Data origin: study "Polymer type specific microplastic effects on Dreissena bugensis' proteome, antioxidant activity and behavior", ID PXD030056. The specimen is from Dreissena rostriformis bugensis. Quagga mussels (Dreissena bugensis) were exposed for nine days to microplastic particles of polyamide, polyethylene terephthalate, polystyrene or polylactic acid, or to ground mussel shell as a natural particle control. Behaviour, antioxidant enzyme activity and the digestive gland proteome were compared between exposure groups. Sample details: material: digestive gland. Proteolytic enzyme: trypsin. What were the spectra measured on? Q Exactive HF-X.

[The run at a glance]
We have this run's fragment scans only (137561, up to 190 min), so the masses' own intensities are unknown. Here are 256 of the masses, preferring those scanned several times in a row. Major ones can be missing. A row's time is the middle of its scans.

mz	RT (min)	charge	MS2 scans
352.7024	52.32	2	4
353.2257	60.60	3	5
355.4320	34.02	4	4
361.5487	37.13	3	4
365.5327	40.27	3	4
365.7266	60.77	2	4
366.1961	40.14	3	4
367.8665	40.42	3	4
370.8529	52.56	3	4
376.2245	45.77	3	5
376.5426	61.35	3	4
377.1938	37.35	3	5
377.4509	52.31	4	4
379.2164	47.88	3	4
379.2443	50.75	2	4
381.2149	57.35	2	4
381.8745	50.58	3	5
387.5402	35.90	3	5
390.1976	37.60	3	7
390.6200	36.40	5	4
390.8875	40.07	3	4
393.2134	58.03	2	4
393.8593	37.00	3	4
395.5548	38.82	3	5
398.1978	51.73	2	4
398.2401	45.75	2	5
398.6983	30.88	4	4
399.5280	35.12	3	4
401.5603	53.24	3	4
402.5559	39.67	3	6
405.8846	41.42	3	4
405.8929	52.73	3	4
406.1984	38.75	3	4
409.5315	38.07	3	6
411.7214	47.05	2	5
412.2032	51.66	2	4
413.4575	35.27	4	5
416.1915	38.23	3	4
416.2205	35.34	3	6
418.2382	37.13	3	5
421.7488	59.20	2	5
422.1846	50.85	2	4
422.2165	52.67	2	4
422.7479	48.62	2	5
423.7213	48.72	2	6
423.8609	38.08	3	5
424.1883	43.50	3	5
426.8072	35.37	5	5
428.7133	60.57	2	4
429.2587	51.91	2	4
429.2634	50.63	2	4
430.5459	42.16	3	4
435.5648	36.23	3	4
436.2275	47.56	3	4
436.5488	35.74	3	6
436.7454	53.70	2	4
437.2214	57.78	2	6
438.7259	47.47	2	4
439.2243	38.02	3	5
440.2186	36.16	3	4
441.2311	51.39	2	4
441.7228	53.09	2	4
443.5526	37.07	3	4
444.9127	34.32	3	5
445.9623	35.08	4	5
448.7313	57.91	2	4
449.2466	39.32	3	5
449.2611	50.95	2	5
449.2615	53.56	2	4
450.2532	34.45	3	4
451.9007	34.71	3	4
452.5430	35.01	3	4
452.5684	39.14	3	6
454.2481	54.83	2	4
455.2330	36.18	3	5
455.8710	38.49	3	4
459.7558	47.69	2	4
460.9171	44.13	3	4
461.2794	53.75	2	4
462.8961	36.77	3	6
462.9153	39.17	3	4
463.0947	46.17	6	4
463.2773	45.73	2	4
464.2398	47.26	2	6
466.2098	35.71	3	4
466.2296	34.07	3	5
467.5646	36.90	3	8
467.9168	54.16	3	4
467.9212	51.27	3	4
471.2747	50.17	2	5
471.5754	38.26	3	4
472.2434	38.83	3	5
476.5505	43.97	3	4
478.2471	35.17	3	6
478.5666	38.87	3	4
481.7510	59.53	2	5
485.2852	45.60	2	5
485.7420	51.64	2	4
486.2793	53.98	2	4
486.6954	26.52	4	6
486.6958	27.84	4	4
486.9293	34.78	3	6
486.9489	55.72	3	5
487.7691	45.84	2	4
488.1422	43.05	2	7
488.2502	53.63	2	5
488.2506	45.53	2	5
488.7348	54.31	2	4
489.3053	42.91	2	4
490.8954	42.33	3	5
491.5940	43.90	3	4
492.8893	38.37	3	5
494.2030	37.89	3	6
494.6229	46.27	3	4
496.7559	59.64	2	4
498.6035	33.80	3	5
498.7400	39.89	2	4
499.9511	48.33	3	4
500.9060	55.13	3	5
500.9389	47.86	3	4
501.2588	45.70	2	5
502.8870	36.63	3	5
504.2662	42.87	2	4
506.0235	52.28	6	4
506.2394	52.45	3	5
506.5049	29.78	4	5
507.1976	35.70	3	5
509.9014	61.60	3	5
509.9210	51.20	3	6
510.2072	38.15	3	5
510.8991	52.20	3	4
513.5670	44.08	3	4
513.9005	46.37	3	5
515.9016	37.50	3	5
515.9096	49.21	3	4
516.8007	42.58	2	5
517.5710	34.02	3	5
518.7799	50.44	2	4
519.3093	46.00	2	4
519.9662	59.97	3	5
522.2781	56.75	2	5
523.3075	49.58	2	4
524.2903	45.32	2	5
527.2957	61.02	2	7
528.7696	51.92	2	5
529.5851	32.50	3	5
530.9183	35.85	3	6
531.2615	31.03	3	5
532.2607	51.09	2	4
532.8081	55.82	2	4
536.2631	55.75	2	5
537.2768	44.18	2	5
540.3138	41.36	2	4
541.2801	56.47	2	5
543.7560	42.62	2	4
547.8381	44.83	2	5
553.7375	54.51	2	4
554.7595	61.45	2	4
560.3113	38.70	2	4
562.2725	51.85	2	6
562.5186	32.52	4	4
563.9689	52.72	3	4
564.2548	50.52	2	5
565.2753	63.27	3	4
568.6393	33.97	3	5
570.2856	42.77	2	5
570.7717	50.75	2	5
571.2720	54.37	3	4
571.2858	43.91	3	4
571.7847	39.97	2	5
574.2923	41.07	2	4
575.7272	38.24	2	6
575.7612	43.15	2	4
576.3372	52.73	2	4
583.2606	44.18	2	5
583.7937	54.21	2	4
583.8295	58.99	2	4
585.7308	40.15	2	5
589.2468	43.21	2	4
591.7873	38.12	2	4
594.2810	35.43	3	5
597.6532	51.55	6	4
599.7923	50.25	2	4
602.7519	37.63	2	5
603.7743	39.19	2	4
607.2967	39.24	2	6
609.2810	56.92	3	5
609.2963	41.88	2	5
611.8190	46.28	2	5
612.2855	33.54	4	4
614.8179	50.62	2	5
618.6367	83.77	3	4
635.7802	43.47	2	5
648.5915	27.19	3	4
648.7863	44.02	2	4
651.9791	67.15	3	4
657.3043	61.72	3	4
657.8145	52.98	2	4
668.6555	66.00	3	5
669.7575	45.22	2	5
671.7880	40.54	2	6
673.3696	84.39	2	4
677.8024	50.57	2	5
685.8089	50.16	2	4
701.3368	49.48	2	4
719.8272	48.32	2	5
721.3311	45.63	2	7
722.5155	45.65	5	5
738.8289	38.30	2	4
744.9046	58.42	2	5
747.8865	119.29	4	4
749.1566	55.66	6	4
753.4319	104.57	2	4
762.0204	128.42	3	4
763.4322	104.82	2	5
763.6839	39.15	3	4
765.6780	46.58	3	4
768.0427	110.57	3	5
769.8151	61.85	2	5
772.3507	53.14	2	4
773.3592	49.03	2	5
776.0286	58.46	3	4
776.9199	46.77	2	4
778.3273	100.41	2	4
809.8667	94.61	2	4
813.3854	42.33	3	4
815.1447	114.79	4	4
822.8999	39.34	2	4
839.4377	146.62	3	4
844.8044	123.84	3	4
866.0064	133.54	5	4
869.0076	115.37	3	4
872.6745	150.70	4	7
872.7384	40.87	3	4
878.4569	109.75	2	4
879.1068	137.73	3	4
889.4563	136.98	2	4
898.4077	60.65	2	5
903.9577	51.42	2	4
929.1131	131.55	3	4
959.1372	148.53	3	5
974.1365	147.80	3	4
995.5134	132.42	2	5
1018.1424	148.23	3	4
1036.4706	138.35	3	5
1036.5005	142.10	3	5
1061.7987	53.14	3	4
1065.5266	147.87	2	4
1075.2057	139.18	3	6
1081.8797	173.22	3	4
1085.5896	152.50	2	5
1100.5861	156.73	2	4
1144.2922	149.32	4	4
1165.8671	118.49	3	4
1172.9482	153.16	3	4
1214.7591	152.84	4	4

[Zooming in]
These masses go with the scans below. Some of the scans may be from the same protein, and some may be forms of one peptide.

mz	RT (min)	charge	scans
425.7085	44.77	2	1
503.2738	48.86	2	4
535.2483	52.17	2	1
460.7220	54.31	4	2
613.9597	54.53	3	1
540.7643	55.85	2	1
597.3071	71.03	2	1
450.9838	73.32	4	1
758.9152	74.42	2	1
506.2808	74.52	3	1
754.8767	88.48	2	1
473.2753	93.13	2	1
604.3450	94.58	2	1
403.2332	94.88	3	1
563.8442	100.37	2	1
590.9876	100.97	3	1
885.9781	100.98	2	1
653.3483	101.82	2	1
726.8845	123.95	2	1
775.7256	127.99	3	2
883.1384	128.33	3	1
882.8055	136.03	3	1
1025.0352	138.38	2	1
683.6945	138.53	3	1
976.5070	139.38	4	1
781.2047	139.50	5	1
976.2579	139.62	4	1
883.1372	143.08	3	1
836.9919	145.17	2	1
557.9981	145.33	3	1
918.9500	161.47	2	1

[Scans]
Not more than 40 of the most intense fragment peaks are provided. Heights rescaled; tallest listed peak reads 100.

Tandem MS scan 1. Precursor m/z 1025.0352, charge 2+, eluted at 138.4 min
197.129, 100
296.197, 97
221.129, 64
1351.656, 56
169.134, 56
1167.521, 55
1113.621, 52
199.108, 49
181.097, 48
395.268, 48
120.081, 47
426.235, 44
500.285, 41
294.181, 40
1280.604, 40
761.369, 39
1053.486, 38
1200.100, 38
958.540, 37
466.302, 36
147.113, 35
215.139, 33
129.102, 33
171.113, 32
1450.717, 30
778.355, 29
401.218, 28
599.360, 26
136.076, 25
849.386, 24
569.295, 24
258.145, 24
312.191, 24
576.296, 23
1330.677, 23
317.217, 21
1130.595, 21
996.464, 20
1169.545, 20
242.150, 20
Candidate: FGVPVVVAINGFASDTQAEK
Match confidence: 0.98
From: C-1-tetrahydrofolate synthase, cytoplasmic (DPMN_089028, A0A9D4KVM2, Dreissena polymorpha)
Interpreted peaks: 120.081 = immonium F; 129.102 = y1-H2O; 147.113 = y1; 258.145 = y2-H2O; 296.197 = internal VPV; 395.268 = internal VPVV; 401.218 = b4; 466.302 = internal PVVVA; 500.285 = b5; 576.296 = y5; 599.360 = b6; 778.355 = y7; 849.386 = y8; 996.464 = y9; 1053.486 = y10; 1167.521 = y11; 1280.604 = y12; 1351.656 = y13; 1450.717 = y14

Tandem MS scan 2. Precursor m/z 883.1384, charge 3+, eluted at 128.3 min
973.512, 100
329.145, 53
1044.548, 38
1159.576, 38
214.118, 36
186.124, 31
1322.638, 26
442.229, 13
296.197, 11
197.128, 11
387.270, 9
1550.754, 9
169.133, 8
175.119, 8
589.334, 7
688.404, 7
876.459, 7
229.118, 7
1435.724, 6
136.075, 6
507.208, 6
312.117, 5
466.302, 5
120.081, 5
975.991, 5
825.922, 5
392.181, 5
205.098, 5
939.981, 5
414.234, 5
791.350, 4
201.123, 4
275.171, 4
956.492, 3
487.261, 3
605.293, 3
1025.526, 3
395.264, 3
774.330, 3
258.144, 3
Candidate: FGVPVVVAIN[Deamidated]GFASDTQAEKELVQK
Match confidence: 0.50
From: C-1-tetrahydrofolate synthase, cytoplasmic (DPMN_089028, A0A9D4KVM2, Dreissena polymorpha), if the peptide is right
Interpreted peaks: 120.081 = immonium F; 205.098 = b2; 258.144 = y2-NH3; 275.171 = y2; 825.922 = y15++; 939.981 = y17++

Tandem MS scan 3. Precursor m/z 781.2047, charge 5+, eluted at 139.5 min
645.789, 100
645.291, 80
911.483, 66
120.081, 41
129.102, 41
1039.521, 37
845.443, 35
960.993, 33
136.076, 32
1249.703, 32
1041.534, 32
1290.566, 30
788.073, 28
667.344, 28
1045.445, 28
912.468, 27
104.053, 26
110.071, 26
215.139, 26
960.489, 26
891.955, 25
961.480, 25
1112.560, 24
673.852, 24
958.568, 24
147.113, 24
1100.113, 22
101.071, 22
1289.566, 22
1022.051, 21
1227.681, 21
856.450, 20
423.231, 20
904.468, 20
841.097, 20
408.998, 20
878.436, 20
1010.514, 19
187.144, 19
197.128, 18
Candidate: DAIRPNLMQTLEGTPVFVHAGPFANIAHGNSSILADK
Match confidence: 0.90
From: C-1-tetrahydrofolate synthase, cytoplasmic (DPMN_089028, A0A9D4KVM2, Dreissena polymorpha)
Interpreted peaks: 101.071 = immonium Q; 104.053 = immonium M; 110.071 = immonium H; 120.081 = immonium F; 129.102 = y1-H2O; 147.113 = y1; 667.344 = b6; 788.073 = y23+++; 856.450 = y17++; 891.955 = y18++; 904.468 = y9; 911.483 = b8; 960.489 = y19++; 960.993 = y19++ M+1; 1039.521 = b9; 1041.534 = y10; 1112.560 = y11

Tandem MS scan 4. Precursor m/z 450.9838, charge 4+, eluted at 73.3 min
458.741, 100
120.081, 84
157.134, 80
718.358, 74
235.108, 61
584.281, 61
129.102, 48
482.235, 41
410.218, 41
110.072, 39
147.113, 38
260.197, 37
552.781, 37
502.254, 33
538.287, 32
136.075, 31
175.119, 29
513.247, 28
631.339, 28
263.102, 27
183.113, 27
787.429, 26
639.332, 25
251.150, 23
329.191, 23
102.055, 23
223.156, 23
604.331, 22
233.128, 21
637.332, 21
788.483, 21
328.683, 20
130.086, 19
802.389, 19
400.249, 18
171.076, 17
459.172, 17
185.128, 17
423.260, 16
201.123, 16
Candidate: HIDFALTSPYGGGRPGR
Match confidence: 0.99
From: Small ribosomal subunit protein uS4 (DPMN_034280, A0A9D4M7K8, Dreissena polymorpha)
Interpreted peaks: 110.072 = immonium H; 120.081 = immonium F; 136.075 = immonium Y; 157.134 = internal AL-CO; 175.119 = y1; 185.128 = internal AL; 223.156 = a2; 235.108 = internal DF-CO; 251.150 = b2; 263.102 = internal DF; 328.683 = y7++; 329.191 = y3; 410.218 = y8++; 458.741 = y9++; 502.254 = y10++; 513.247 = b4; 552.781 = y11++; 584.281 = b5; 639.332 = y7-NH3; 802.389 = y8-NH3

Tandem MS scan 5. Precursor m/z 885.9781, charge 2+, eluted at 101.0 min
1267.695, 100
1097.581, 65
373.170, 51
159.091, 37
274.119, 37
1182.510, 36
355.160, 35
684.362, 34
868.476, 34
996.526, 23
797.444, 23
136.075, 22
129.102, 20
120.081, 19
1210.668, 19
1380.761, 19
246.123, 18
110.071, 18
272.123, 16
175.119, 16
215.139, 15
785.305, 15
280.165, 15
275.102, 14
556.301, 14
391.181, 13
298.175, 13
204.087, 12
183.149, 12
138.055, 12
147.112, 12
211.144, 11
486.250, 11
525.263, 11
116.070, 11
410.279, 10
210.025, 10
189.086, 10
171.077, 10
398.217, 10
Candidate: STTTIGLTQALGAHLMR
Match confidence: 0.99
From: C-1-tetrahydrofolate synthase, cytoplasmic (DPMN_089028, A0A9D4KVM2, Dreissena polymorpha)
Interpreted peaks: 110.071 = immonium H; 171.077 = b2-H2O; 175.119 = y1; 189.086 = b2; 215.139 = internal TI; 272.123 = b3-H2O; 373.170 = b4-H2O; 391.181 = b4; 486.250 = b5-H2O; 556.301 = y4; 684.362 = y6; 797.444 = y7; 868.476 = y8; 996.526 = y9; 1097.581 = y10; 1210.668 = y11; 1267.695 = y12; 1380.761 = y13

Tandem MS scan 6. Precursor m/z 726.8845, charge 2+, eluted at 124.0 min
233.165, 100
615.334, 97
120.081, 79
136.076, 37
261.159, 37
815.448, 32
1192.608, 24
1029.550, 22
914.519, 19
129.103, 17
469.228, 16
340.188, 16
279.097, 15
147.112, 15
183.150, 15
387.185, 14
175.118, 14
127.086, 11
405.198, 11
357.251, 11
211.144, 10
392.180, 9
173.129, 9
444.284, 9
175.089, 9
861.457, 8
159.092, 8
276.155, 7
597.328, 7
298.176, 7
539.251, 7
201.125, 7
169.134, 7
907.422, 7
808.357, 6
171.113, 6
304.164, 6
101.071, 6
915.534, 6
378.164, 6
Candidate: FLYDVSLPIEEK
Match confidence: 0.99
From: C-1-tetrahydrofolate synthase, cytoplasmic (DPMN_089028, A0A9D4KVM2, Dreissena polymorpha)
Interpreted peaks: 120.081 = immonium F; 129.103 = y1-H2O; 136.076 = immonium Y; 147.112 = y1; 173.129 = internal SL-CO; 183.150 = internal LP-CO; 201.125 = internal SL; 211.144 = internal LP; 233.165 = a2; 261.159 = b2; 276.155 = y2; 279.097 = internal YD; 298.176 = internal SLP; 340.188 = internal PIE; 378.164 = internal YDV; 387.185 = y3-H2O; 392.180 = internal LYD; 405.198 = y3; 469.228 = internal PIEE; 539.251 = b4; 597.328 = y5-H2O; 615.334 = y5; 815.448 = y7; 914.519 = y8; 1029.550 = y9; 1192.608 = y10

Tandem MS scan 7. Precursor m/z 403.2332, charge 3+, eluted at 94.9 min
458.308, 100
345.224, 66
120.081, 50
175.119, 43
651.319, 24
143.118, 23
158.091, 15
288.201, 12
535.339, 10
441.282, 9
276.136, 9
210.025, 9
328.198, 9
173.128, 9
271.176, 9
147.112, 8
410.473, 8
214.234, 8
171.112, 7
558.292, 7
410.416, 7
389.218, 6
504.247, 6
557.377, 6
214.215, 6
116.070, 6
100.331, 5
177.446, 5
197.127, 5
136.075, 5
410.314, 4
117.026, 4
Candidate: M[Oxidation]KLDFVLGLR
Match confidence: 0.99
From: Small ribosomal subunit protein uS4 (DPMN_034280, A0A9D4M7K8, Dreissena polymorpha)
Interpreted peaks: 120.081 = immonium F; 143.118 = internal LG-CO; 158.091 = y1-NH3; 171.112 = internal LG; 175.119 = y1; 271.176 = y2-NH3; 276.136 = b2; 288.201 = y2; 328.198 = y3-NH3; 345.224 = y3; 389.218 = b3; 441.282 = y4-NH3; 458.308 = y4; 504.247 = b4; 557.377 = y5; 651.319 = b5

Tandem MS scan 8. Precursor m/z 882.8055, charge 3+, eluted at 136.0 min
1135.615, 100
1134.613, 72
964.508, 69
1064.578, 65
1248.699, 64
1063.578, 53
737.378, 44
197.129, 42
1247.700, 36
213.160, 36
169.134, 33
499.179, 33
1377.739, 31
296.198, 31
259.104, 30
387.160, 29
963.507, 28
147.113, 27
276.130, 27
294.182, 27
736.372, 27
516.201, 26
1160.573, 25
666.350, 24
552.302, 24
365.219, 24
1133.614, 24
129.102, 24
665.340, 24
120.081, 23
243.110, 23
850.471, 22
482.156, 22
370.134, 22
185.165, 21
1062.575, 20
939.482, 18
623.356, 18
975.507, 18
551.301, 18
Candidate: FGVPVVVAINGFASDTQAEKELVQK
Match confidence: 0.60
From: C-1-tetrahydrofolate synthase, cytoplasmic (DPMN_089028, A0A9D4KVM2, Dreissena polymorpha), if the peptide is right
Interpreted peaks: 120.081 = immonium F; 129.102 = y1-H2O; 147.113 = y1; 939.482 = y17++

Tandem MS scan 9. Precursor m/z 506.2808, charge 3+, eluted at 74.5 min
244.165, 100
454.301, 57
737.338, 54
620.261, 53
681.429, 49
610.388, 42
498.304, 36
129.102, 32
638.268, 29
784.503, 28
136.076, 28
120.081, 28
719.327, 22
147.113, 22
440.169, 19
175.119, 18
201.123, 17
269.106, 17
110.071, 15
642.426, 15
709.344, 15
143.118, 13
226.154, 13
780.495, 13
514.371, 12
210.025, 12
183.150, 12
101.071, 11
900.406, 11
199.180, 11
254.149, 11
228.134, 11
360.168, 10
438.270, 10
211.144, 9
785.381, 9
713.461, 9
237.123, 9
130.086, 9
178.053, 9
Candidate: MHGGGPTVVAGVPLPK
Match confidence: 0.99
From: C-1-tetrahydrofolate synthase, cytoplasmic (DPMN_089028, A0A9D4KVM2, Dreissena polymorpha)
Interpreted peaks: 110.071 = immonium H; 129.102 = y1-H2O; 130.086 = y1-NH3; 147.113 = y1; 183.150 = internal PL-CO; 201.123 = internal TV; 211.144 = internal PL; 226.154 = y2-H2O; 228.134 = internal VAG; 244.165 = y2; 254.149 = internal GVP; 269.106 = b2; 360.168 = b8-H2O++; 440.169 = b5; 454.301 = y4; 610.388 = y6; 620.261 = b7-H2O; 638.268 = b7; 681.429 = y7; 709.344 = a8; 719.327 = b8-H2O; 737.338 = b8; 780.495 = y8

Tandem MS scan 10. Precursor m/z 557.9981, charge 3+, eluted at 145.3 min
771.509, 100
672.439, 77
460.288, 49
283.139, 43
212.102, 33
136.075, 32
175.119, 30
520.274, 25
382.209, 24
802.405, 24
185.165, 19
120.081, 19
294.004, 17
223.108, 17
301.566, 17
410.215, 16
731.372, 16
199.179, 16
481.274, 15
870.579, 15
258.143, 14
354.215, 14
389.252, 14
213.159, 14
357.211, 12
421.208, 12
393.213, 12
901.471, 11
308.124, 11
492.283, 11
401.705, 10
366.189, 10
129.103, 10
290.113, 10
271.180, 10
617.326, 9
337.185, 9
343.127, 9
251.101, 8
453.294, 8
Candidate: YSGLVPNAVVLVATIR
Match confidence: 0.99
From: C-1-tetrahydrofolate synthase, cytoplasmic (DPMN_089028, A0A9D4KVM2, Dreissena polymorpha)
Interpreted peaks: 136.075 = immonium Y; 175.119 = y1; 185.165 = internal LV-CO; 212.102 = internal PN; 213.159 = internal LV; 223.108 = a2; 251.101 = b2; 258.143 = internal SGL; 271.180 = y2-NH3; 283.139 = internal PNA; 290.113 = b3-H2O; 308.124 = b3; 357.211 = internal SGLV; 382.209 = internal VPNA; 389.252 = y3; 393.213 = a4; 421.208 = b4; 460.288 = y4; 481.274 = internal PNAVV; 492.283 = a5; 520.274 = b5; 617.326 = b6; 672.439 = y6; 731.372 = b7; 771.509 = y7; 802.405 = b8; 870.579 = y8; 901.471 = b9

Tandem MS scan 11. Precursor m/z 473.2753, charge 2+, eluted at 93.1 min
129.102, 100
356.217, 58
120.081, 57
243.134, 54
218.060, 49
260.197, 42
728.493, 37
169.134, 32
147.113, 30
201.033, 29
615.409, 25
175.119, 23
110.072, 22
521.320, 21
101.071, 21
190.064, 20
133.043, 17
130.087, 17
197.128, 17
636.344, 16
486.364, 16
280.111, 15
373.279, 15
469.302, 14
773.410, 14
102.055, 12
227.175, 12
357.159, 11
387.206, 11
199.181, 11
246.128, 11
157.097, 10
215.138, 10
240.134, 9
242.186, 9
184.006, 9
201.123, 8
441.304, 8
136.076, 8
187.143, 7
Candidate: GC[Carbamidomethyl]LELILK
Match confidence: 0.99
From: C-1-tetrahydrofolate synthase, cytoplasmic (DPMN_089028, A0A9D4KVM2, Dreissena polymorpha)
Interpreted peaks: 102.055 = immonium E; 129.102 = y1-H2O; 130.087 = y1-NH3; 133.043 = immonium C(cam); 147.113 = y1; 190.064 = a2; 218.060 = b2; 242.186 = y2-H2O; 260.197 = y2; 356.217 = internal LEL; 373.279 = y3; 469.302 = internal LELI; 486.364 = y4; 615.409 = y5; 728.493 = y6

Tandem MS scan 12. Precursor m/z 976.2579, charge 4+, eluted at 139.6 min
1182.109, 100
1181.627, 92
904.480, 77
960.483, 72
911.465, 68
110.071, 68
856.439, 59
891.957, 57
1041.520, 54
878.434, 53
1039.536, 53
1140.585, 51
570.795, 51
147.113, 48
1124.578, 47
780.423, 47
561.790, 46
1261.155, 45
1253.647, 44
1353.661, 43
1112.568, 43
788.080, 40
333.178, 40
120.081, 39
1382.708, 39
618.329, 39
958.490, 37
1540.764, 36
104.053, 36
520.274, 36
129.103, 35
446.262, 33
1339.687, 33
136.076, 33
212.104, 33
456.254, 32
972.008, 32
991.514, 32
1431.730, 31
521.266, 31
The same neutral mass as scan 3, at another charge and at about the same time. The peaks in common include scan 3's y1, y9, y10, y11, y17++, y18++, y19++ and y23+++.
Candidate: DAIRPNLMQTLEGTPVFVHAGPFANIAHGNSSILADK
Match confidence: 0.99
From: C-1-tetrahydrofolate synthase, cytoplasmic (DPMN_089028, A0A9D4KVM2, Dreissena polymorpha)
Interpreted peaks: 104.053 = immonium M; 110.071 = immonium H; 120.081 = immonium F; 129.103 = y1-H2O; 147.113 = y1; 212.104 = internal PN; 333.178 = y3; 446.262 = y4; 456.254 = b4; 520.274 = b9++; 521.266 = y10++; 561.790 = b10-H2O++; 570.795 = b10++; 618.329 = b11-H2O++; 780.423 = b7; 788.080 = y23+++; 856.439 = y17++; 891.957 = y18++; 904.480 = y9; 911.465 = b8; 960.483 = y19++; 972.008 = prec-NH3++++; 1039.536 = b9; 1041.520 = y10; 1112.568 = y11; 1124.578 = b21++; 1140.585 = b10; 1181.627 = y23++; 1253.647 = b11; 1339.687 = y13; 1382.708 = b12; 1540.764 = b14

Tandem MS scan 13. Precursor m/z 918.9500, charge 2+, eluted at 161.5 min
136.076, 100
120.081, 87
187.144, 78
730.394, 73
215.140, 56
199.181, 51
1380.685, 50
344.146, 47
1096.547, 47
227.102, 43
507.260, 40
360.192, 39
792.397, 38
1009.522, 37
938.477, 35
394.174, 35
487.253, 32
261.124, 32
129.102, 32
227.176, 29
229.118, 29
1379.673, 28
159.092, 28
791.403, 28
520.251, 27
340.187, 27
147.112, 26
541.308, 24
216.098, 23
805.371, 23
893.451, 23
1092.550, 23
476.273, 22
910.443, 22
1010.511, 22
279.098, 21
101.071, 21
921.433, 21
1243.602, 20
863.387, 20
Candidate: TLYDTFSAFGNILSC[Carbamidomethyl]K
Match confidence: 0.99
From: RRM domain-containing protein (DPMN_183034, A0A9D4DRL5, Dreissena polymorpha)
Interpreted peaks: 120.081 = immonium F; 129.102 = y1-H2O; 136.076 = immonium Y; 147.112 = y1; 187.144 = a2; 199.181 = internal IL-CO; 215.140 = b2; 227.176 = internal IL; 279.098 = internal YD; 360.192 = b3-H2O; 394.174 = y3; 507.260 = y4; 791.403 = y7; 910.443 = prec-NH3++; 921.433 = y8-NH3; 938.477 = y8; 1009.522 = y9; 1096.547 = y10; 1243.602 = y11

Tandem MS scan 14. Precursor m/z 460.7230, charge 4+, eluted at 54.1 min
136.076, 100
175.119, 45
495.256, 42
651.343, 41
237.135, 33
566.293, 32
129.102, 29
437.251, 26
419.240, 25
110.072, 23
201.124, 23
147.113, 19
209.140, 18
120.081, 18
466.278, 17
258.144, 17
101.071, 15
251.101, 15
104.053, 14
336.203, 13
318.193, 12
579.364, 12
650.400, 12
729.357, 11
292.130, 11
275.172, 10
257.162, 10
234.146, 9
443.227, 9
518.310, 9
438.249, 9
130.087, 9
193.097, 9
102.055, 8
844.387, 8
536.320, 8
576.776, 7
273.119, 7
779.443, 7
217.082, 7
Candidate: MFHEATQTDEALYKR
Match confidence: 0.90
From: C-1-tetrahydrofolate synthase, cytoplasmic (DPMN_089028, A0A9D4KVM2, Dreissena polymorpha)
Interpreted peaks: 101.071 = immonium Q; 102.055 = immonium E; 104.053 = immonium M; 110.072 = immonium H; 120.081 = immonium F; 136.076 = immonium Y; 175.119 = y1; 466.278 = y3; 579.364 = y4; 650.400 = y5; 779.443 = y6

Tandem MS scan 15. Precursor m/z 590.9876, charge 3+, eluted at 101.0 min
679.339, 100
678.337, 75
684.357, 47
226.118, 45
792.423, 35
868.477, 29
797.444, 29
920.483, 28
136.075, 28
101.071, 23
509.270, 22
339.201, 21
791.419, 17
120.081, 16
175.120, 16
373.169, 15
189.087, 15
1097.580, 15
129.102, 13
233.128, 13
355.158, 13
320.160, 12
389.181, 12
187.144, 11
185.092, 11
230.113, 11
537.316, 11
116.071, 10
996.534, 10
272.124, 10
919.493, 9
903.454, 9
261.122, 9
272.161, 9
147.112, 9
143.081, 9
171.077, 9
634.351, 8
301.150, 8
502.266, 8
Same neutral mass as scan 5, in a different charge state and at about the same time. The peaks in common include scan 5's b2, y1, y6, y7, y8, y9 and y10.
Candidate: STTTIGLTQALGAHLMR
Match confidence: 0.99
From: C-1-tetrahydrofolate synthase, cytoplasmic (DPMN_089028, A0A9D4KVM2, Dreissena polymorpha)
Interpreted peaks: 101.071 = immonium Q; 171.077 = b2-H2O; 175.120 = y1; 189.087 = b2; 272.124 = b3-H2O; 272.161 = internal TIG; 301.150 = internal TQA; 373.169 = b4-H2O; 634.351 = y12++; 684.357 = y6; 797.444 = y7; 868.477 = y8; 996.534 = y9; 1097.580 = y10

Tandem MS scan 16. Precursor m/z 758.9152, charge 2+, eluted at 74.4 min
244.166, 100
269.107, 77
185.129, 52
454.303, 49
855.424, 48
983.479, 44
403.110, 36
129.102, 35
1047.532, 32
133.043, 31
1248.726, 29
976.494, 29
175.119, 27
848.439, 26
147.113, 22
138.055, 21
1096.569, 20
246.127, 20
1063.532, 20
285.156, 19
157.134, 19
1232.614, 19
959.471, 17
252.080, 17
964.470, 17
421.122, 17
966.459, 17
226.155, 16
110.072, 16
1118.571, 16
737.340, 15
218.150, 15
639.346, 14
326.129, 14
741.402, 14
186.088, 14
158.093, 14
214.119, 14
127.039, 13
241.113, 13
Same neutral mass as scan 9, at another charge and at about the same time. Shared peaks include that scan's b2, b8, y1, y2 and y4.
Candidate: MHGGGPTVVAGVPLPK
Match confidence: 0.90
From: C-1-tetrahydrofolate synthase, cytoplasmic (DPMN_089028, A0A9D4KVM2, Dreissena polymorpha)
Interpreted peaks: 110.072 = immonium H; 129.102 = y1-H2O; 147.113 = y1; 226.155 = y2-H2O; 241.113 = a2; 244.166 = y2; 269.107 = b2; 326.129 = b3; 454.303 = y4; 737.340 = b8; 964.470 = b11; 1063.532 = b12; 1248.726 = y14

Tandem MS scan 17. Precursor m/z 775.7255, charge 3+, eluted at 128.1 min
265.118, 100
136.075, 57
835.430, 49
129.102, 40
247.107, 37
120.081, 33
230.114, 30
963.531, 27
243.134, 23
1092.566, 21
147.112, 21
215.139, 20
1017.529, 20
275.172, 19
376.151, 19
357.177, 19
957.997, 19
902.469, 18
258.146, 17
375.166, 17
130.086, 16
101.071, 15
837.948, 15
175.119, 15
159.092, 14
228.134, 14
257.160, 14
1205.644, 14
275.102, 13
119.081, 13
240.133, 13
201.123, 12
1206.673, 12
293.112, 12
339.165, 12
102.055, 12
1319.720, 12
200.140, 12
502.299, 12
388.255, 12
Candidate: EYTQENVE[Methyl]LLEKGFENLQK
Match confidence: 0.70
Alternatives: EYTQE[Methyl]NVELLEKGFENLQK, probability 0.15
The fragments leave the site open.
From: C-1-tetrahydrofolate synthase, cytoplasmic (DPMN_089028, A0A9D4KVM2, Dreissena polymorpha)
Interpreted peaks under the best match: 101.071 = immonium Q; 102.055 = a1; 120.081 = immonium F; 129.102 = y1-H2O; 130.086 = y1-NH3; 136.075 = immonium Y; 147.112 = y1; 200.140 = internal NL-CO; 215.139 = internal VE[Methyl]-CO; 228.134 = internal NL; 230.114 = internal TQ; 243.134 = internal VE[Methyl]; 257.160 = y2-H2O; 258.146 = y2-NH3; 265.118 = a2; 275.102 = b2-H2O; 275.172 = y2; 293.112 = b2; 339.165 = internal NVE[Methyl]-H2O; 357.177 = internal NVE[Methyl]; 376.151 = b3-H2O; 388.255 = y3; 502.299 = y4; 835.430 = y7; 837.948 = y14++; 902.469 = y15++; 957.997 = y16-NH3++; 963.531 = y8; 1092.566 = y9; 1205.644 = y10

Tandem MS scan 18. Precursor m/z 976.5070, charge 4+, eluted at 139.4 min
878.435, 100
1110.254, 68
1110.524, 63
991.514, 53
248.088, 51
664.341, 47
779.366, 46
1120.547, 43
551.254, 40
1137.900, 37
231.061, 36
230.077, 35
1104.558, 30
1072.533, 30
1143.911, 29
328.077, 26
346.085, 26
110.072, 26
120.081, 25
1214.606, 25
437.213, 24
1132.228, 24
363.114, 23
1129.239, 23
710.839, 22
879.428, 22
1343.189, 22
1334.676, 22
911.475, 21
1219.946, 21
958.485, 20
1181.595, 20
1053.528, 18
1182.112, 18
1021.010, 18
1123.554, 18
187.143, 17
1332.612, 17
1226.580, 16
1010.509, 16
Candidate: no peptide assigned

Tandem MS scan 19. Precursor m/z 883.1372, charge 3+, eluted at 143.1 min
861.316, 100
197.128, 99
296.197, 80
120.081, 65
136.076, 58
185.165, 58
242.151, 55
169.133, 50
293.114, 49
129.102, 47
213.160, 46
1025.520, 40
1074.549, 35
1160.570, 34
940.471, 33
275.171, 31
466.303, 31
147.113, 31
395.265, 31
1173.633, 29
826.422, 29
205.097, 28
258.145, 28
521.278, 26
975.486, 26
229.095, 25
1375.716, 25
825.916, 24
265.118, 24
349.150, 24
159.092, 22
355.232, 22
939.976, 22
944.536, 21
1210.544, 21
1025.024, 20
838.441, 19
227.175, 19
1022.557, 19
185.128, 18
Candidate: FGVPVVVAIN[Deamidated]GFASDTQAEKELVQK
Match confidence: 0.85
From: C-1-tetrahydrofolate synthase, cytoplasmic (DPMN_089028, A0A9D4KVM2, Dreissena polymorpha)
Interpreted peaks: 120.081 = immonium F; 129.102 = y1-H2O; 147.113 = y1; 205.097 = b2; 258.145 = y2-NH3; 275.171 = y2; 296.197 = internal VPV; 395.265 = internal VPVV; 466.303 = internal PVVVA; 825.916 = y15++; 826.422 = y15++ M+1; 939.976 = y17++; 940.471 = y17++ M+1; 944.536 = y8; 975.486 = y18++; 1025.024 = y19++; 1025.520 = y19++ M+1; 1074.549 = y20++; 1173.633 = y10; 1375.716 = y12

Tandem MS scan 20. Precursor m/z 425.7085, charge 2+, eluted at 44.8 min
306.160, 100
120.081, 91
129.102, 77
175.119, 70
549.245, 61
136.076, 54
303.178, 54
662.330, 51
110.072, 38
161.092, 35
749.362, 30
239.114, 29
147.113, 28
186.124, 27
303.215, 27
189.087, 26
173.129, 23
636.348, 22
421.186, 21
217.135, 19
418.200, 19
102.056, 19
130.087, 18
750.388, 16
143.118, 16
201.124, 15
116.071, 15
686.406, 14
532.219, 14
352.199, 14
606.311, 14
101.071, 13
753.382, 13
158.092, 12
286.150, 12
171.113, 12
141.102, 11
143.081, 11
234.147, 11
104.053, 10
Candidate: TSLQDMR
Match confidence: 0.99
From: C-1-tetrahydrofolate synthase, cytoplasmic (DPMN_089028, A0A9D4KVM2, Dreissena polymorpha)
Interpreted peaks: 101.071 = immonium Q; 104.053 = immonium M; 158.092 = y1-NH3; 161.092 = a2; 175.119 = y1; 189.087 = b2; 306.160 = y2; 421.186 = y3; 532.219 = y4-NH3; 549.245 = y4; 662.330 = y5; 749.362 = y6

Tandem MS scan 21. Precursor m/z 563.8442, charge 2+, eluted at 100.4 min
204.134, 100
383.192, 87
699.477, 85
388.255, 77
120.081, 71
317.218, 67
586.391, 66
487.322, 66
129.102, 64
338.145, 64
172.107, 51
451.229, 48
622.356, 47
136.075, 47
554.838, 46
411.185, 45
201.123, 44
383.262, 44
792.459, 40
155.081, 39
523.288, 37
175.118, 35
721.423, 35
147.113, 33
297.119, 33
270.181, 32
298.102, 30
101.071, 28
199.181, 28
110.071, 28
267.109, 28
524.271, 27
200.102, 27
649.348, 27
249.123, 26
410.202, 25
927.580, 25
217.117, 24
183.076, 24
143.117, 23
Candidate: QADILVVAIGK
Match confidence: 0.99
From: C-1-tetrahydrofolate synthase, cytoplasmic (DPMN_089028, A0A9D4KVM2, Dreissena polymorpha)
Interpreted peaks: 101.071 = a1; 129.102 = y1-H2O; 147.113 = y1; 172.107 = a2; 183.076 = b2-NH3; 200.102 = b2; 204.134 = y2; 270.181 = internal VVA; 297.119 = b3-H2O; 298.102 = b3-NH3; 317.218 = y3; 383.262 = internal LVVA; 388.255 = y4; 410.202 = b4-H2O; 411.185 = b4-NH3; 487.322 = y5; 523.288 = b5-H2O; 524.271 = b5-NH3; 554.838 = prec-H2O++; 586.391 = y6; 622.356 = b6-H2O; 699.477 = y7; 721.423 = b7-H2O; 792.459 = b8-H2O; 927.580 = y9

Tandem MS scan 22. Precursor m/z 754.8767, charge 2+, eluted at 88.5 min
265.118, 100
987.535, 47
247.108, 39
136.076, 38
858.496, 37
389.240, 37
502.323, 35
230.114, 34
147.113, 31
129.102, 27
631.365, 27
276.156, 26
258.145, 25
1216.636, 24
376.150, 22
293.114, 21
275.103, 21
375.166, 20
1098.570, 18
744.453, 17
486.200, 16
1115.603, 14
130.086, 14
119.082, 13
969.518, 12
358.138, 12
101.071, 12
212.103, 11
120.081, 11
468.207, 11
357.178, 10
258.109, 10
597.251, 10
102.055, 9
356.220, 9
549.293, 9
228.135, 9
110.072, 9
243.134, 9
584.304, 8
Candidate: EYTQENVE[Methyl]LLEK
Match confidence: 0.40
From: C-1-tetrahydrofolate synthase, cytoplasmic (DPMN_089028, A0A9D4KVM2, Dreissena polymorpha), if the peptide is right
Interpreted peaks: 101.071 = immonium Q; 102.055 = a1; 129.102 = y1-H2O; 130.086 = y1-NH3; 136.076 = immonium Y; 147.113 = y1; 212.103 = internal TQ-H2O; 230.114 = internal TQ; 243.134 = internal VE[Methyl]; 258.109 = internal QE; 258.145 = y2-H2O; 265.118 = a2; 275.103 = b2-H2O; 276.156 = y2; 293.114 = b2; 356.220 = internal VE[Methyl]L; 357.178 = internal NVE[Methyl]; 376.150 = b3-H2O; 389.240 = y3; 502.323 = y4; 549.293 = y9-H2O++; 744.453 = y6; 858.496 = y7; 969.518 = y8-H2O; 987.535 = y8; 1098.570 = y9-NH3; 1115.603 = y9; 1216.636 = y10

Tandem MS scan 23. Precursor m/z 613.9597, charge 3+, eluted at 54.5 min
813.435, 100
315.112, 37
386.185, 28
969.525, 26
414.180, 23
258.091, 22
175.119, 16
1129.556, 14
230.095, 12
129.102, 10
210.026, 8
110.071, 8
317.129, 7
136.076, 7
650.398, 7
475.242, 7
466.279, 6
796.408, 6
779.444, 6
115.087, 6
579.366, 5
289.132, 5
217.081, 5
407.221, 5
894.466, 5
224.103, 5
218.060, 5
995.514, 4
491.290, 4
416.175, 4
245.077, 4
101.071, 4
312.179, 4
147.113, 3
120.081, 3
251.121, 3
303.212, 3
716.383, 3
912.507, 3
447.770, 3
The same neutral mass as scan 14, in a different charge state and at about the same time. Recurring here: that scan's y1, y3, y4, y5 and y6.
Candidate: MFHEATQTDEALYKR
Match confidence: 0.99
From: C-1-tetrahydrofolate synthase, cytoplasmic (DPMN_089028, A0A9D4KVM2, Dreissena polymorpha)
Interpreted peaks: 101.071 = immonium Q; 110.071 = immonium H; 120.081 = immonium F; 136.076 = immonium Y; 175.119 = y1; 251.121 = a2; 303.212 = y2; 414.180 = b7-H2O++; 416.175 = b3; 466.279 = y3; 579.366 = y4; 650.398 = y5; 779.444 = y6; 894.466 = y7; 995.514 = y8
Probably co-isolated: PC[Carbamidomethyl]GVPQIYHR (2+, m/z 613.81): 258.091 = b2; 312.179 = y2; 315.112 = b3; 475.242 = y3; 716.383 = y5; 813.435 = y6; 912.507 = y7; 969.525 = y8; 1129.556 = y9

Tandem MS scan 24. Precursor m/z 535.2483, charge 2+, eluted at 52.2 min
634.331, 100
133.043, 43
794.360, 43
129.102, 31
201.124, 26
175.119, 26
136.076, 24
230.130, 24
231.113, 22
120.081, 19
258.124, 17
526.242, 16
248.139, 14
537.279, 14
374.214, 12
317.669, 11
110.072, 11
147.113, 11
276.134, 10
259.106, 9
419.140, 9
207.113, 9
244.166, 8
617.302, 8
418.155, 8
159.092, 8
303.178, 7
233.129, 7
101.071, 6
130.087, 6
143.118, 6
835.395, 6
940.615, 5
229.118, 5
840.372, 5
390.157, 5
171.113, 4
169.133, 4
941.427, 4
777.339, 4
Candidate: unassigned

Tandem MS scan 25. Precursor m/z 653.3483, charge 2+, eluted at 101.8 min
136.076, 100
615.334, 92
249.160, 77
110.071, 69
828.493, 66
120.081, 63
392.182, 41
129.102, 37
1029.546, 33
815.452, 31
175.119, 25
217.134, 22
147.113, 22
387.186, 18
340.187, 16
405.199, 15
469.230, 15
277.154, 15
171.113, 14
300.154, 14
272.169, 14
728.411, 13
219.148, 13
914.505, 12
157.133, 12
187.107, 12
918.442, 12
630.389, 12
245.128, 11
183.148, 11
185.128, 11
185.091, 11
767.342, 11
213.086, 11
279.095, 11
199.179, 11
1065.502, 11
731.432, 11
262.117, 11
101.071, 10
Against scan 6, the neutral mass is about 147.07 Da lighter. The peaks in common include that scan's y1, y3, y5, y7 and y9. Shifted by that mass: that scan's b4 to 392.182 (b3 here).
Candidate: LYDVSLPIEEK
Match confidence: 0.99
From: C-1-tetrahydrofolate synthase, cytoplasmic (DPMN_089028, A0A9D4KVM2, Dreissena polymorpha)
Interpreted peaks: 129.102 = y1-H2O; 136.076 = immonium Y; 147.113 = y1; 187.107 = internal VS; 249.160 = a2; 277.154 = b2; 279.095 = internal YD; 340.187 = internal PIE; 387.186 = y3-H2O; 392.182 = b3; 405.199 = y3; 469.230 = internal PIEE; 615.334 = y5; 728.411 = y6; 815.452 = y7; 1029.546 = y9

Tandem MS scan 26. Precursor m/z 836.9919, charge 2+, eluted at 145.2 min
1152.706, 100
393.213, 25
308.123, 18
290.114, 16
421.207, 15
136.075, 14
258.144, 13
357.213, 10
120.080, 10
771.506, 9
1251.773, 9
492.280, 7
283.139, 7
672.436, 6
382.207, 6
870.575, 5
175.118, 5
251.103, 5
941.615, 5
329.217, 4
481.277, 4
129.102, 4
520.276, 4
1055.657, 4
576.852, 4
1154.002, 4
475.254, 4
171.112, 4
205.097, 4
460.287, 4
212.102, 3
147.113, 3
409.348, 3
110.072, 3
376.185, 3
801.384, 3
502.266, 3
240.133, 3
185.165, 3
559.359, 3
Candidate: YSGLVPNAVVLVATIR selected as M+1
Match confidence: 0.99
From: C-1-tetrahydrofolate synthase, cytoplasmic (DPMN_089028, A0A9D4KVM2, Dreissena polymorpha)
Interpreted peaks: 136.075 = immonium Y; 171.112 = internal GL; 175.118 = y1; 212.102 = internal PN; 240.133 = internal SGL-H2O; 251.103 = b2; 258.144 = internal SGL; 283.139 = internal PNA; 290.114 = b3-H2O; 308.123 = b3; 357.213 = internal SGLV; 382.207 = internal VPNA; 393.213 = a4; 421.207 = b4; 460.287 = y4; 481.277 = internal PNAVV; 492.280 = a5; 502.266 = b5-H2O; 520.276 = b5; 559.359 = y5; 576.852 = y11++; 672.436 = y6; 771.506 = y7; 870.575 = y8; 941.615 = y9; 1055.657 = y10; 1152.706 = y11; 1251.773 = y12

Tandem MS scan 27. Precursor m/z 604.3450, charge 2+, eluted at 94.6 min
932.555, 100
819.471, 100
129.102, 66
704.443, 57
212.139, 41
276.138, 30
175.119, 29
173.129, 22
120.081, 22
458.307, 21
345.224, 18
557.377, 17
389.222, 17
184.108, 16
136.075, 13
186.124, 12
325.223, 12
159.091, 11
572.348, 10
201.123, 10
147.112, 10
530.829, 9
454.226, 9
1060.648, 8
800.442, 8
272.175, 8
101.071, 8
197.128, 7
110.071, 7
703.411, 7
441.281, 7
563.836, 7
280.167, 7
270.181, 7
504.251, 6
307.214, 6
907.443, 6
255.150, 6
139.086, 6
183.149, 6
The same neutral mass as scan 7, in a different charge state and at about the same time. The peaks in common include that scan's b2, b3, b4, y1, y3, y4 and y5.
Candidate: M[Oxidation]KLDFVLGLR
Match confidence: 0.99
From: Small ribosomal subunit protein uS4 (DPMN_034280, A0A9D4M7K8, Dreissena polymorpha)
Interpreted peaks: 120.081 = immonium F; 175.119 = y1; 212.139 = b2-CH4SO; 270.181 = internal VLG; 276.138 = b2; 325.223 = b3-CH4SO; 345.224 = y3; 389.222 = b3; 441.281 = y4-NH3; 458.307 = y4; 504.251 = b4; 530.829 = y9++; 557.377 = y5; 572.348 = prec-CH4SO++; 704.443 = y6; 819.471 = y7; 932.555 = y8; 1060.648 = y9

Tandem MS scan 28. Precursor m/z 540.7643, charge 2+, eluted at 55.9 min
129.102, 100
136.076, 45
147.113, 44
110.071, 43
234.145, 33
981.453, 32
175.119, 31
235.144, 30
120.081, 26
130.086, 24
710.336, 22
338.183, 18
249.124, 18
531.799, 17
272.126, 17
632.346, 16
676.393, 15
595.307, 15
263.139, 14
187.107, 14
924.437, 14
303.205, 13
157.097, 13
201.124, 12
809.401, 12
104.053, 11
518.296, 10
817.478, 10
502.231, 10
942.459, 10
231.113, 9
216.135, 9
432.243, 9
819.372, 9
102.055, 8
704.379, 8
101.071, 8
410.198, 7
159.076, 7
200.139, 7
Candidate: VGDVDYEGVK
Match confidence: 0.99
From: C-1-tetrahydrofolate synthase, cytoplasmic (DPMN_089028, A0A9D4KVM2, Dreissena polymorpha)
Interpreted peaks: 102.055 = immonium E; 129.102 = a2; 130.086 = y1-NH3; 136.076 = immonium Y; 147.113 = y1; 157.097 = b2; 272.126 = b3; 303.205 = y3; 432.243 = y4; 595.307 = y5; 710.336 = y6; 809.401 = y7; 924.437 = y8; 981.453 = y9

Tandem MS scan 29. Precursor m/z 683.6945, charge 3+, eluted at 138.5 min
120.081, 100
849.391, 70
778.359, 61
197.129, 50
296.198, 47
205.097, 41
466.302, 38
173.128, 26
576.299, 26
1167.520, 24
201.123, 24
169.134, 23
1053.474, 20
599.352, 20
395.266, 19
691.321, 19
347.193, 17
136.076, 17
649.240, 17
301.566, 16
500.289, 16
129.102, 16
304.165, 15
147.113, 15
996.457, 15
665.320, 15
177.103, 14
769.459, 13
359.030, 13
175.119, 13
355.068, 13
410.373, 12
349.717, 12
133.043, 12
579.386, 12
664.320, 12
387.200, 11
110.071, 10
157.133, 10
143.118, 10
The same neutral mass as scan 1, in a different charge state and at about the same time. Shared peaks include that scan's b6, y1, y5, y7, y8, y9, y10 and y11.
Candidate: FGVPVVVAINGFASDTQAEK
Match confidence: 0.99
From: C-1-tetrahydrofolate synthase, cytoplasmic (DPMN_089028, A0A9D4KVM2, Dreissena polymorpha)
Interpreted peaks: 120.081 = immonium F; 129.102 = y1-H2O; 147.113 = y1; 169.134 = internal VP-CO; 177.103 = a2; 197.129 = internal VP; 205.097 = b2; 296.198 = internal VPV; 304.165 = b3; 347.193 = y3; 395.266 = internal VPVV; 466.302 = internal PVVVA; 500.289 = b5; 576.299 = y5; 579.386 = internal PVVVAI; 599.352 = b6; 691.321 = y6; 769.459 = b8; 778.359 = y7; 849.391 = y8; 996.457 = y9; 1053.474 = y10; 1167.520 = y11

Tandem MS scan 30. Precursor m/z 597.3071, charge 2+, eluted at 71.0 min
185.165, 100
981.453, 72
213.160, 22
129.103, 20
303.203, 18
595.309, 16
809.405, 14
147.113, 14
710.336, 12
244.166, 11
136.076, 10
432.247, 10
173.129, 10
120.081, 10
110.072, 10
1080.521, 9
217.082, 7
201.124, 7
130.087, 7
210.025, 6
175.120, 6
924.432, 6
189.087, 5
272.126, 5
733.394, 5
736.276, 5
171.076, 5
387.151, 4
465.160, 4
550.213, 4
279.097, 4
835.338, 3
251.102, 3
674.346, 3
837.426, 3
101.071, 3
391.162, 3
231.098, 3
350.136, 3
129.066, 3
Relative to scan 28, this peptide measures about 113.09 Da heavier. Recurring here: that scan's y1, y3, y4, y5, y6, y7, y8 and y9.
Candidate: LVGDVDYEGVK
Match confidence: 0.99
From: C-1-tetrahydrofolate synthase, cytoplasmic (DPMN_089028, A0A9D4KVM2, Dreissena polymorpha)
Interpreted peaks: 129.103 = y1-H2O; 130.087 = y1-NH3; 136.076 = immonium Y; 147.113 = y1; 185.165 = a2; 213.160 = b2; 251.102 = internal DY-CO; 272.126 = internal VGD; 279.097 = internal DY; 303.203 = y3; 350.136 = internal YEG; 387.151 = internal GDVD; 432.247 = y4; 465.160 = internal DYEG; 595.309 = y5; 710.336 = y6; 809.405 = y7; 924.432 = y8; 981.453 = y9; 1080.521 = y10

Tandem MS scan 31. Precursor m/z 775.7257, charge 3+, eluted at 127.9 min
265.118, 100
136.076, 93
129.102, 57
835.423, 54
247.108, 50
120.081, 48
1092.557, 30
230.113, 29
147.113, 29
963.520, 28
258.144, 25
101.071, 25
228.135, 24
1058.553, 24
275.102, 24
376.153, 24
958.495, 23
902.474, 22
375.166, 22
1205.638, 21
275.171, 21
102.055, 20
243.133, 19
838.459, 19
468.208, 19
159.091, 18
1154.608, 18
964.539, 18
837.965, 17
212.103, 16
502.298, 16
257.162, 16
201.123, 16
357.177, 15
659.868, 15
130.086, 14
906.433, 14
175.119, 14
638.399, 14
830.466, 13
Candidate: EYTQENVE[Methyl]LLEKGFENLQK
Match confidence: 0.65
Alternatives: EYTQE[Methyl]NVELLEKGFENLQK, probability 0.25
The fragments leave the site open.
From: C-1-tetrahydrofolate synthase, cytoplasmic (DPMN_089028, A0A9D4KVM2, Dreissena polymorpha)
Interpreted peaks under the best match: 101.071 = immonium Q; 102.055 = a1; 120.081 = immonium F; 129.102 = y1-H2O; 130.086 = y1-NH3; 136.076 = immonium Y; 147.113 = y1; 212.103 = internal TQ-H2O; 228.135 = internal NL; 230.113 = internal TQ; 243.133 = internal VE[Methyl]; 257.162 = y2-H2O; 258.144 = y2-NH3; 265.118 = a2; 275.102 = b2-H2O; 275.171 = y2; 357.177 = internal NVE[Methyl]; 376.153 = b3-H2O; 502.298 = y4; 659.868 = y11++; 835.423 = y7; 837.965 = y14++; 902.474 = y15++; 963.520 = y8; 1092.557 = y9; 1205.638 = y10

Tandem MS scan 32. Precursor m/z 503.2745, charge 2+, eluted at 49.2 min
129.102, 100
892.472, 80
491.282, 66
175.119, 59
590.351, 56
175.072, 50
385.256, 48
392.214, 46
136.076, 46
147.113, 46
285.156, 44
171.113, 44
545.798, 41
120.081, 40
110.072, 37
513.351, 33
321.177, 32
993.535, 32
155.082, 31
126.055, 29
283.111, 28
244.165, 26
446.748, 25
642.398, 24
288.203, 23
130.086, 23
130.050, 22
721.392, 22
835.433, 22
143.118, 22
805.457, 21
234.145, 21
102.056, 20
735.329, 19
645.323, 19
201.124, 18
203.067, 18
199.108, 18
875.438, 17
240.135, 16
Candidate: LGNMVVASSK
Match confidence: 0.99
From: C-1-tetrahydrofolate synthase, cytoplasmic (DPMN_089028, A0A9D4KVM2, Dreissena polymorpha)
Interpreted peaks: 129.102 = y1-H2O; 130.086 = y1-NH3; 143.118 = a2; 147.113 = y1; 171.113 = b2; 234.145 = y2; 285.156 = b3; 321.177 = y3; 392.214 = y4; 491.282 = y5; 590.351 = y6; 721.392 = y7; 835.433 = y8; 875.438 = y9-NH3

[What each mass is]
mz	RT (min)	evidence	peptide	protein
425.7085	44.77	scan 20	TSLQDMR	C-1-tetrahydrofolate synthase, cytoplasmic (A0A9D4KVM2)
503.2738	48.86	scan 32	LGNMVVASSK	C-1-tetrahydrofolate synthase, cytoplasmic (A0A9D4KVM2)
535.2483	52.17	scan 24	unknown	-
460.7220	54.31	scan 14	MFHEATQTDEALYKR	C-1-tetrahydrofolate synthase, cytoplasmic (A0A9D4KVM2)
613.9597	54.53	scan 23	MFHEATQTDEALYKR	C-1-tetrahydrofolate synthase, cytoplasmic (A0A9D4KVM2)
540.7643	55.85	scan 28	VGDVDYEGVK	C-1-tetrahydrofolate synthase, cytoplasmic (A0A9D4KVM2)
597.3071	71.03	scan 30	LVGDVDYEGVK	C-1-tetrahydrofolate synthase, cytoplasmic (A0A9D4KVM2)
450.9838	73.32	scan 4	HIDFALTSPYGGGRPGR	Small ribosomal subunit protein uS4 (A0A9D4M7K8)
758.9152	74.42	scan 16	MHGGGPTVVAGVPLPK	C-1-tetrahydrofolate synthase, cytoplasmic (A0A9D4KVM2)
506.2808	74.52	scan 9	MHGGGPTVVAGVPLPK	C-1-tetrahydrofolate synthase, cytoplasmic (A0A9D4KVM2)
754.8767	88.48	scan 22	EYTQENVE[Methyl]LLEK (only a guess)	C-1-tetrahydrofolate synthase, cytoplasmic (A0A9D4KVM2), if the peptide is right
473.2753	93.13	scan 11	GC[Carbamidomethyl]LELILK	C-1-tetrahydrofolate synthase, cytoplasmic (A0A9D4KVM2)
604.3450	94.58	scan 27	M[Oxidation]KLDFVLGLR	Small ribosomal subunit protein uS4 (A0A9D4M7K8)
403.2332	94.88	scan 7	M[Oxidation]KLDFVLGLR	Small ribosomal subunit protein uS4 (A0A9D4M7K8)
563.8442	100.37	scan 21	QADILVVAIGK	C-1-tetrahydrofolate synthase, cytoplasmic (A0A9D4KVM2)
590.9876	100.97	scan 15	STTTIGLTQALGAHLMR	C-1-tetrahydrofolate synthase, cytoplasmic (A0A9D4KVM2)
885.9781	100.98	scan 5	STTTIGLTQALGAHLMR	C-1-tetrahydrofolate synthase, cytoplasmic (A0A9D4KVM2)
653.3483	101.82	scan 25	LYDVSLPIEEK	C-1-tetrahydrofolate synthase, cytoplasmic (A0A9D4KVM2)
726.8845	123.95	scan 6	FLYDVSLPIEEK	C-1-tetrahydrofolate synthase, cytoplasmic (A0A9D4KVM2)
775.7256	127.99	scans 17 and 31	EYTQENVE[Methyl]LLEKGFENLQK (site uncertain)	C-1-tetrahydrofolate synthase, cytoplasmic (A0A9D4KVM2)
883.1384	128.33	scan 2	FGVPVVVAIN[Deamidated]GFASDTQAEKELVQK (only a guess)	C-1-tetrahydrofolate synthase, cytoplasmic (A0A9D4KVM2), if the peptide is right
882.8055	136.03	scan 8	FGVPVVVAINGFASDTQAEKELVQK (uncertain)	C-1-tetrahydrofolate synthase, cytoplasmic (A0A9D4KVM2), if the peptide is right
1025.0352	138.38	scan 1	FGVPVVVAINGFASDTQAEK	C-1-tetrahydrofolate synthase, cytoplasmic (A0A9D4KVM2)
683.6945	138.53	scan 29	FGVPVVVAINGFASDTQAEK	C-1-tetrahydrofolate synthase, cytoplasmic (A0A9D4KVM2)
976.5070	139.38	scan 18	unknown	-
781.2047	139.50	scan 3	DAIRPNLMQTLEGTPVFVHAGPFANIAHGNSSILADK	C-1-tetrahydrofolate synthase, cytoplasmic (A0A9D4KVM2)
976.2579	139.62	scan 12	DAIRPNLMQTLEGTPVFVHAGPFANIAHGNSSILADK	C-1-tetrahydrofolate synthase, cytoplasmic (A0A9D4KVM2)
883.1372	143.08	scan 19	FGVPVVVAIN[Deamidated]GFASDTQAEKELVQK	C-1-tetrahydrofolate synthase, cytoplasmic (A0A9D4KVM2)
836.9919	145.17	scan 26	YSGLVPNAVVLVATIR selected as M+1	C-1-tetrahydrofolate synthase, cytoplasmic (A0A9D4KVM2)
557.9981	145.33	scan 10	YSGLVPNAVVLVATIR	C-1-tetrahydrofolate synthase, cytoplasmic (A0A9D4KVM2)
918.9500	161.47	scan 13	TLYDTFSAFGNILSC[Carbamidomethyl]K	RRM domain-containing protein (A0A9D4DRL5)

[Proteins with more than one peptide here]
- Scans 1, 3, 5, 6, 9, 10, 11, 12, 14, 15, 16, 17, 19, 20, 21, 23, 25, 26, 28, 29, 30, 31 and 32: 16 peptides of C-1-tetrahydrofolate synthase, cytoplasmic (DPMN_089028, A0A9D4KVM2, Dreissena polymorpha). These scans cover residues 71-78, 128-138, 172-182, 308-324, 385-399, 498-504, 507-516, 538-574, 608-623, 627-661, 669-693 and 735-746 of its 856 residues. Scans 2, 8 and 22 may belong here too.
- Scans 4, 7 and 27: 2 peptides of Small ribosomal subunit protein uS4 (DPMN_034280, A0A9D4M7K8, Dreissena polymorpha). These scans cover residues 1-10 and 65-81 of its 101 residues.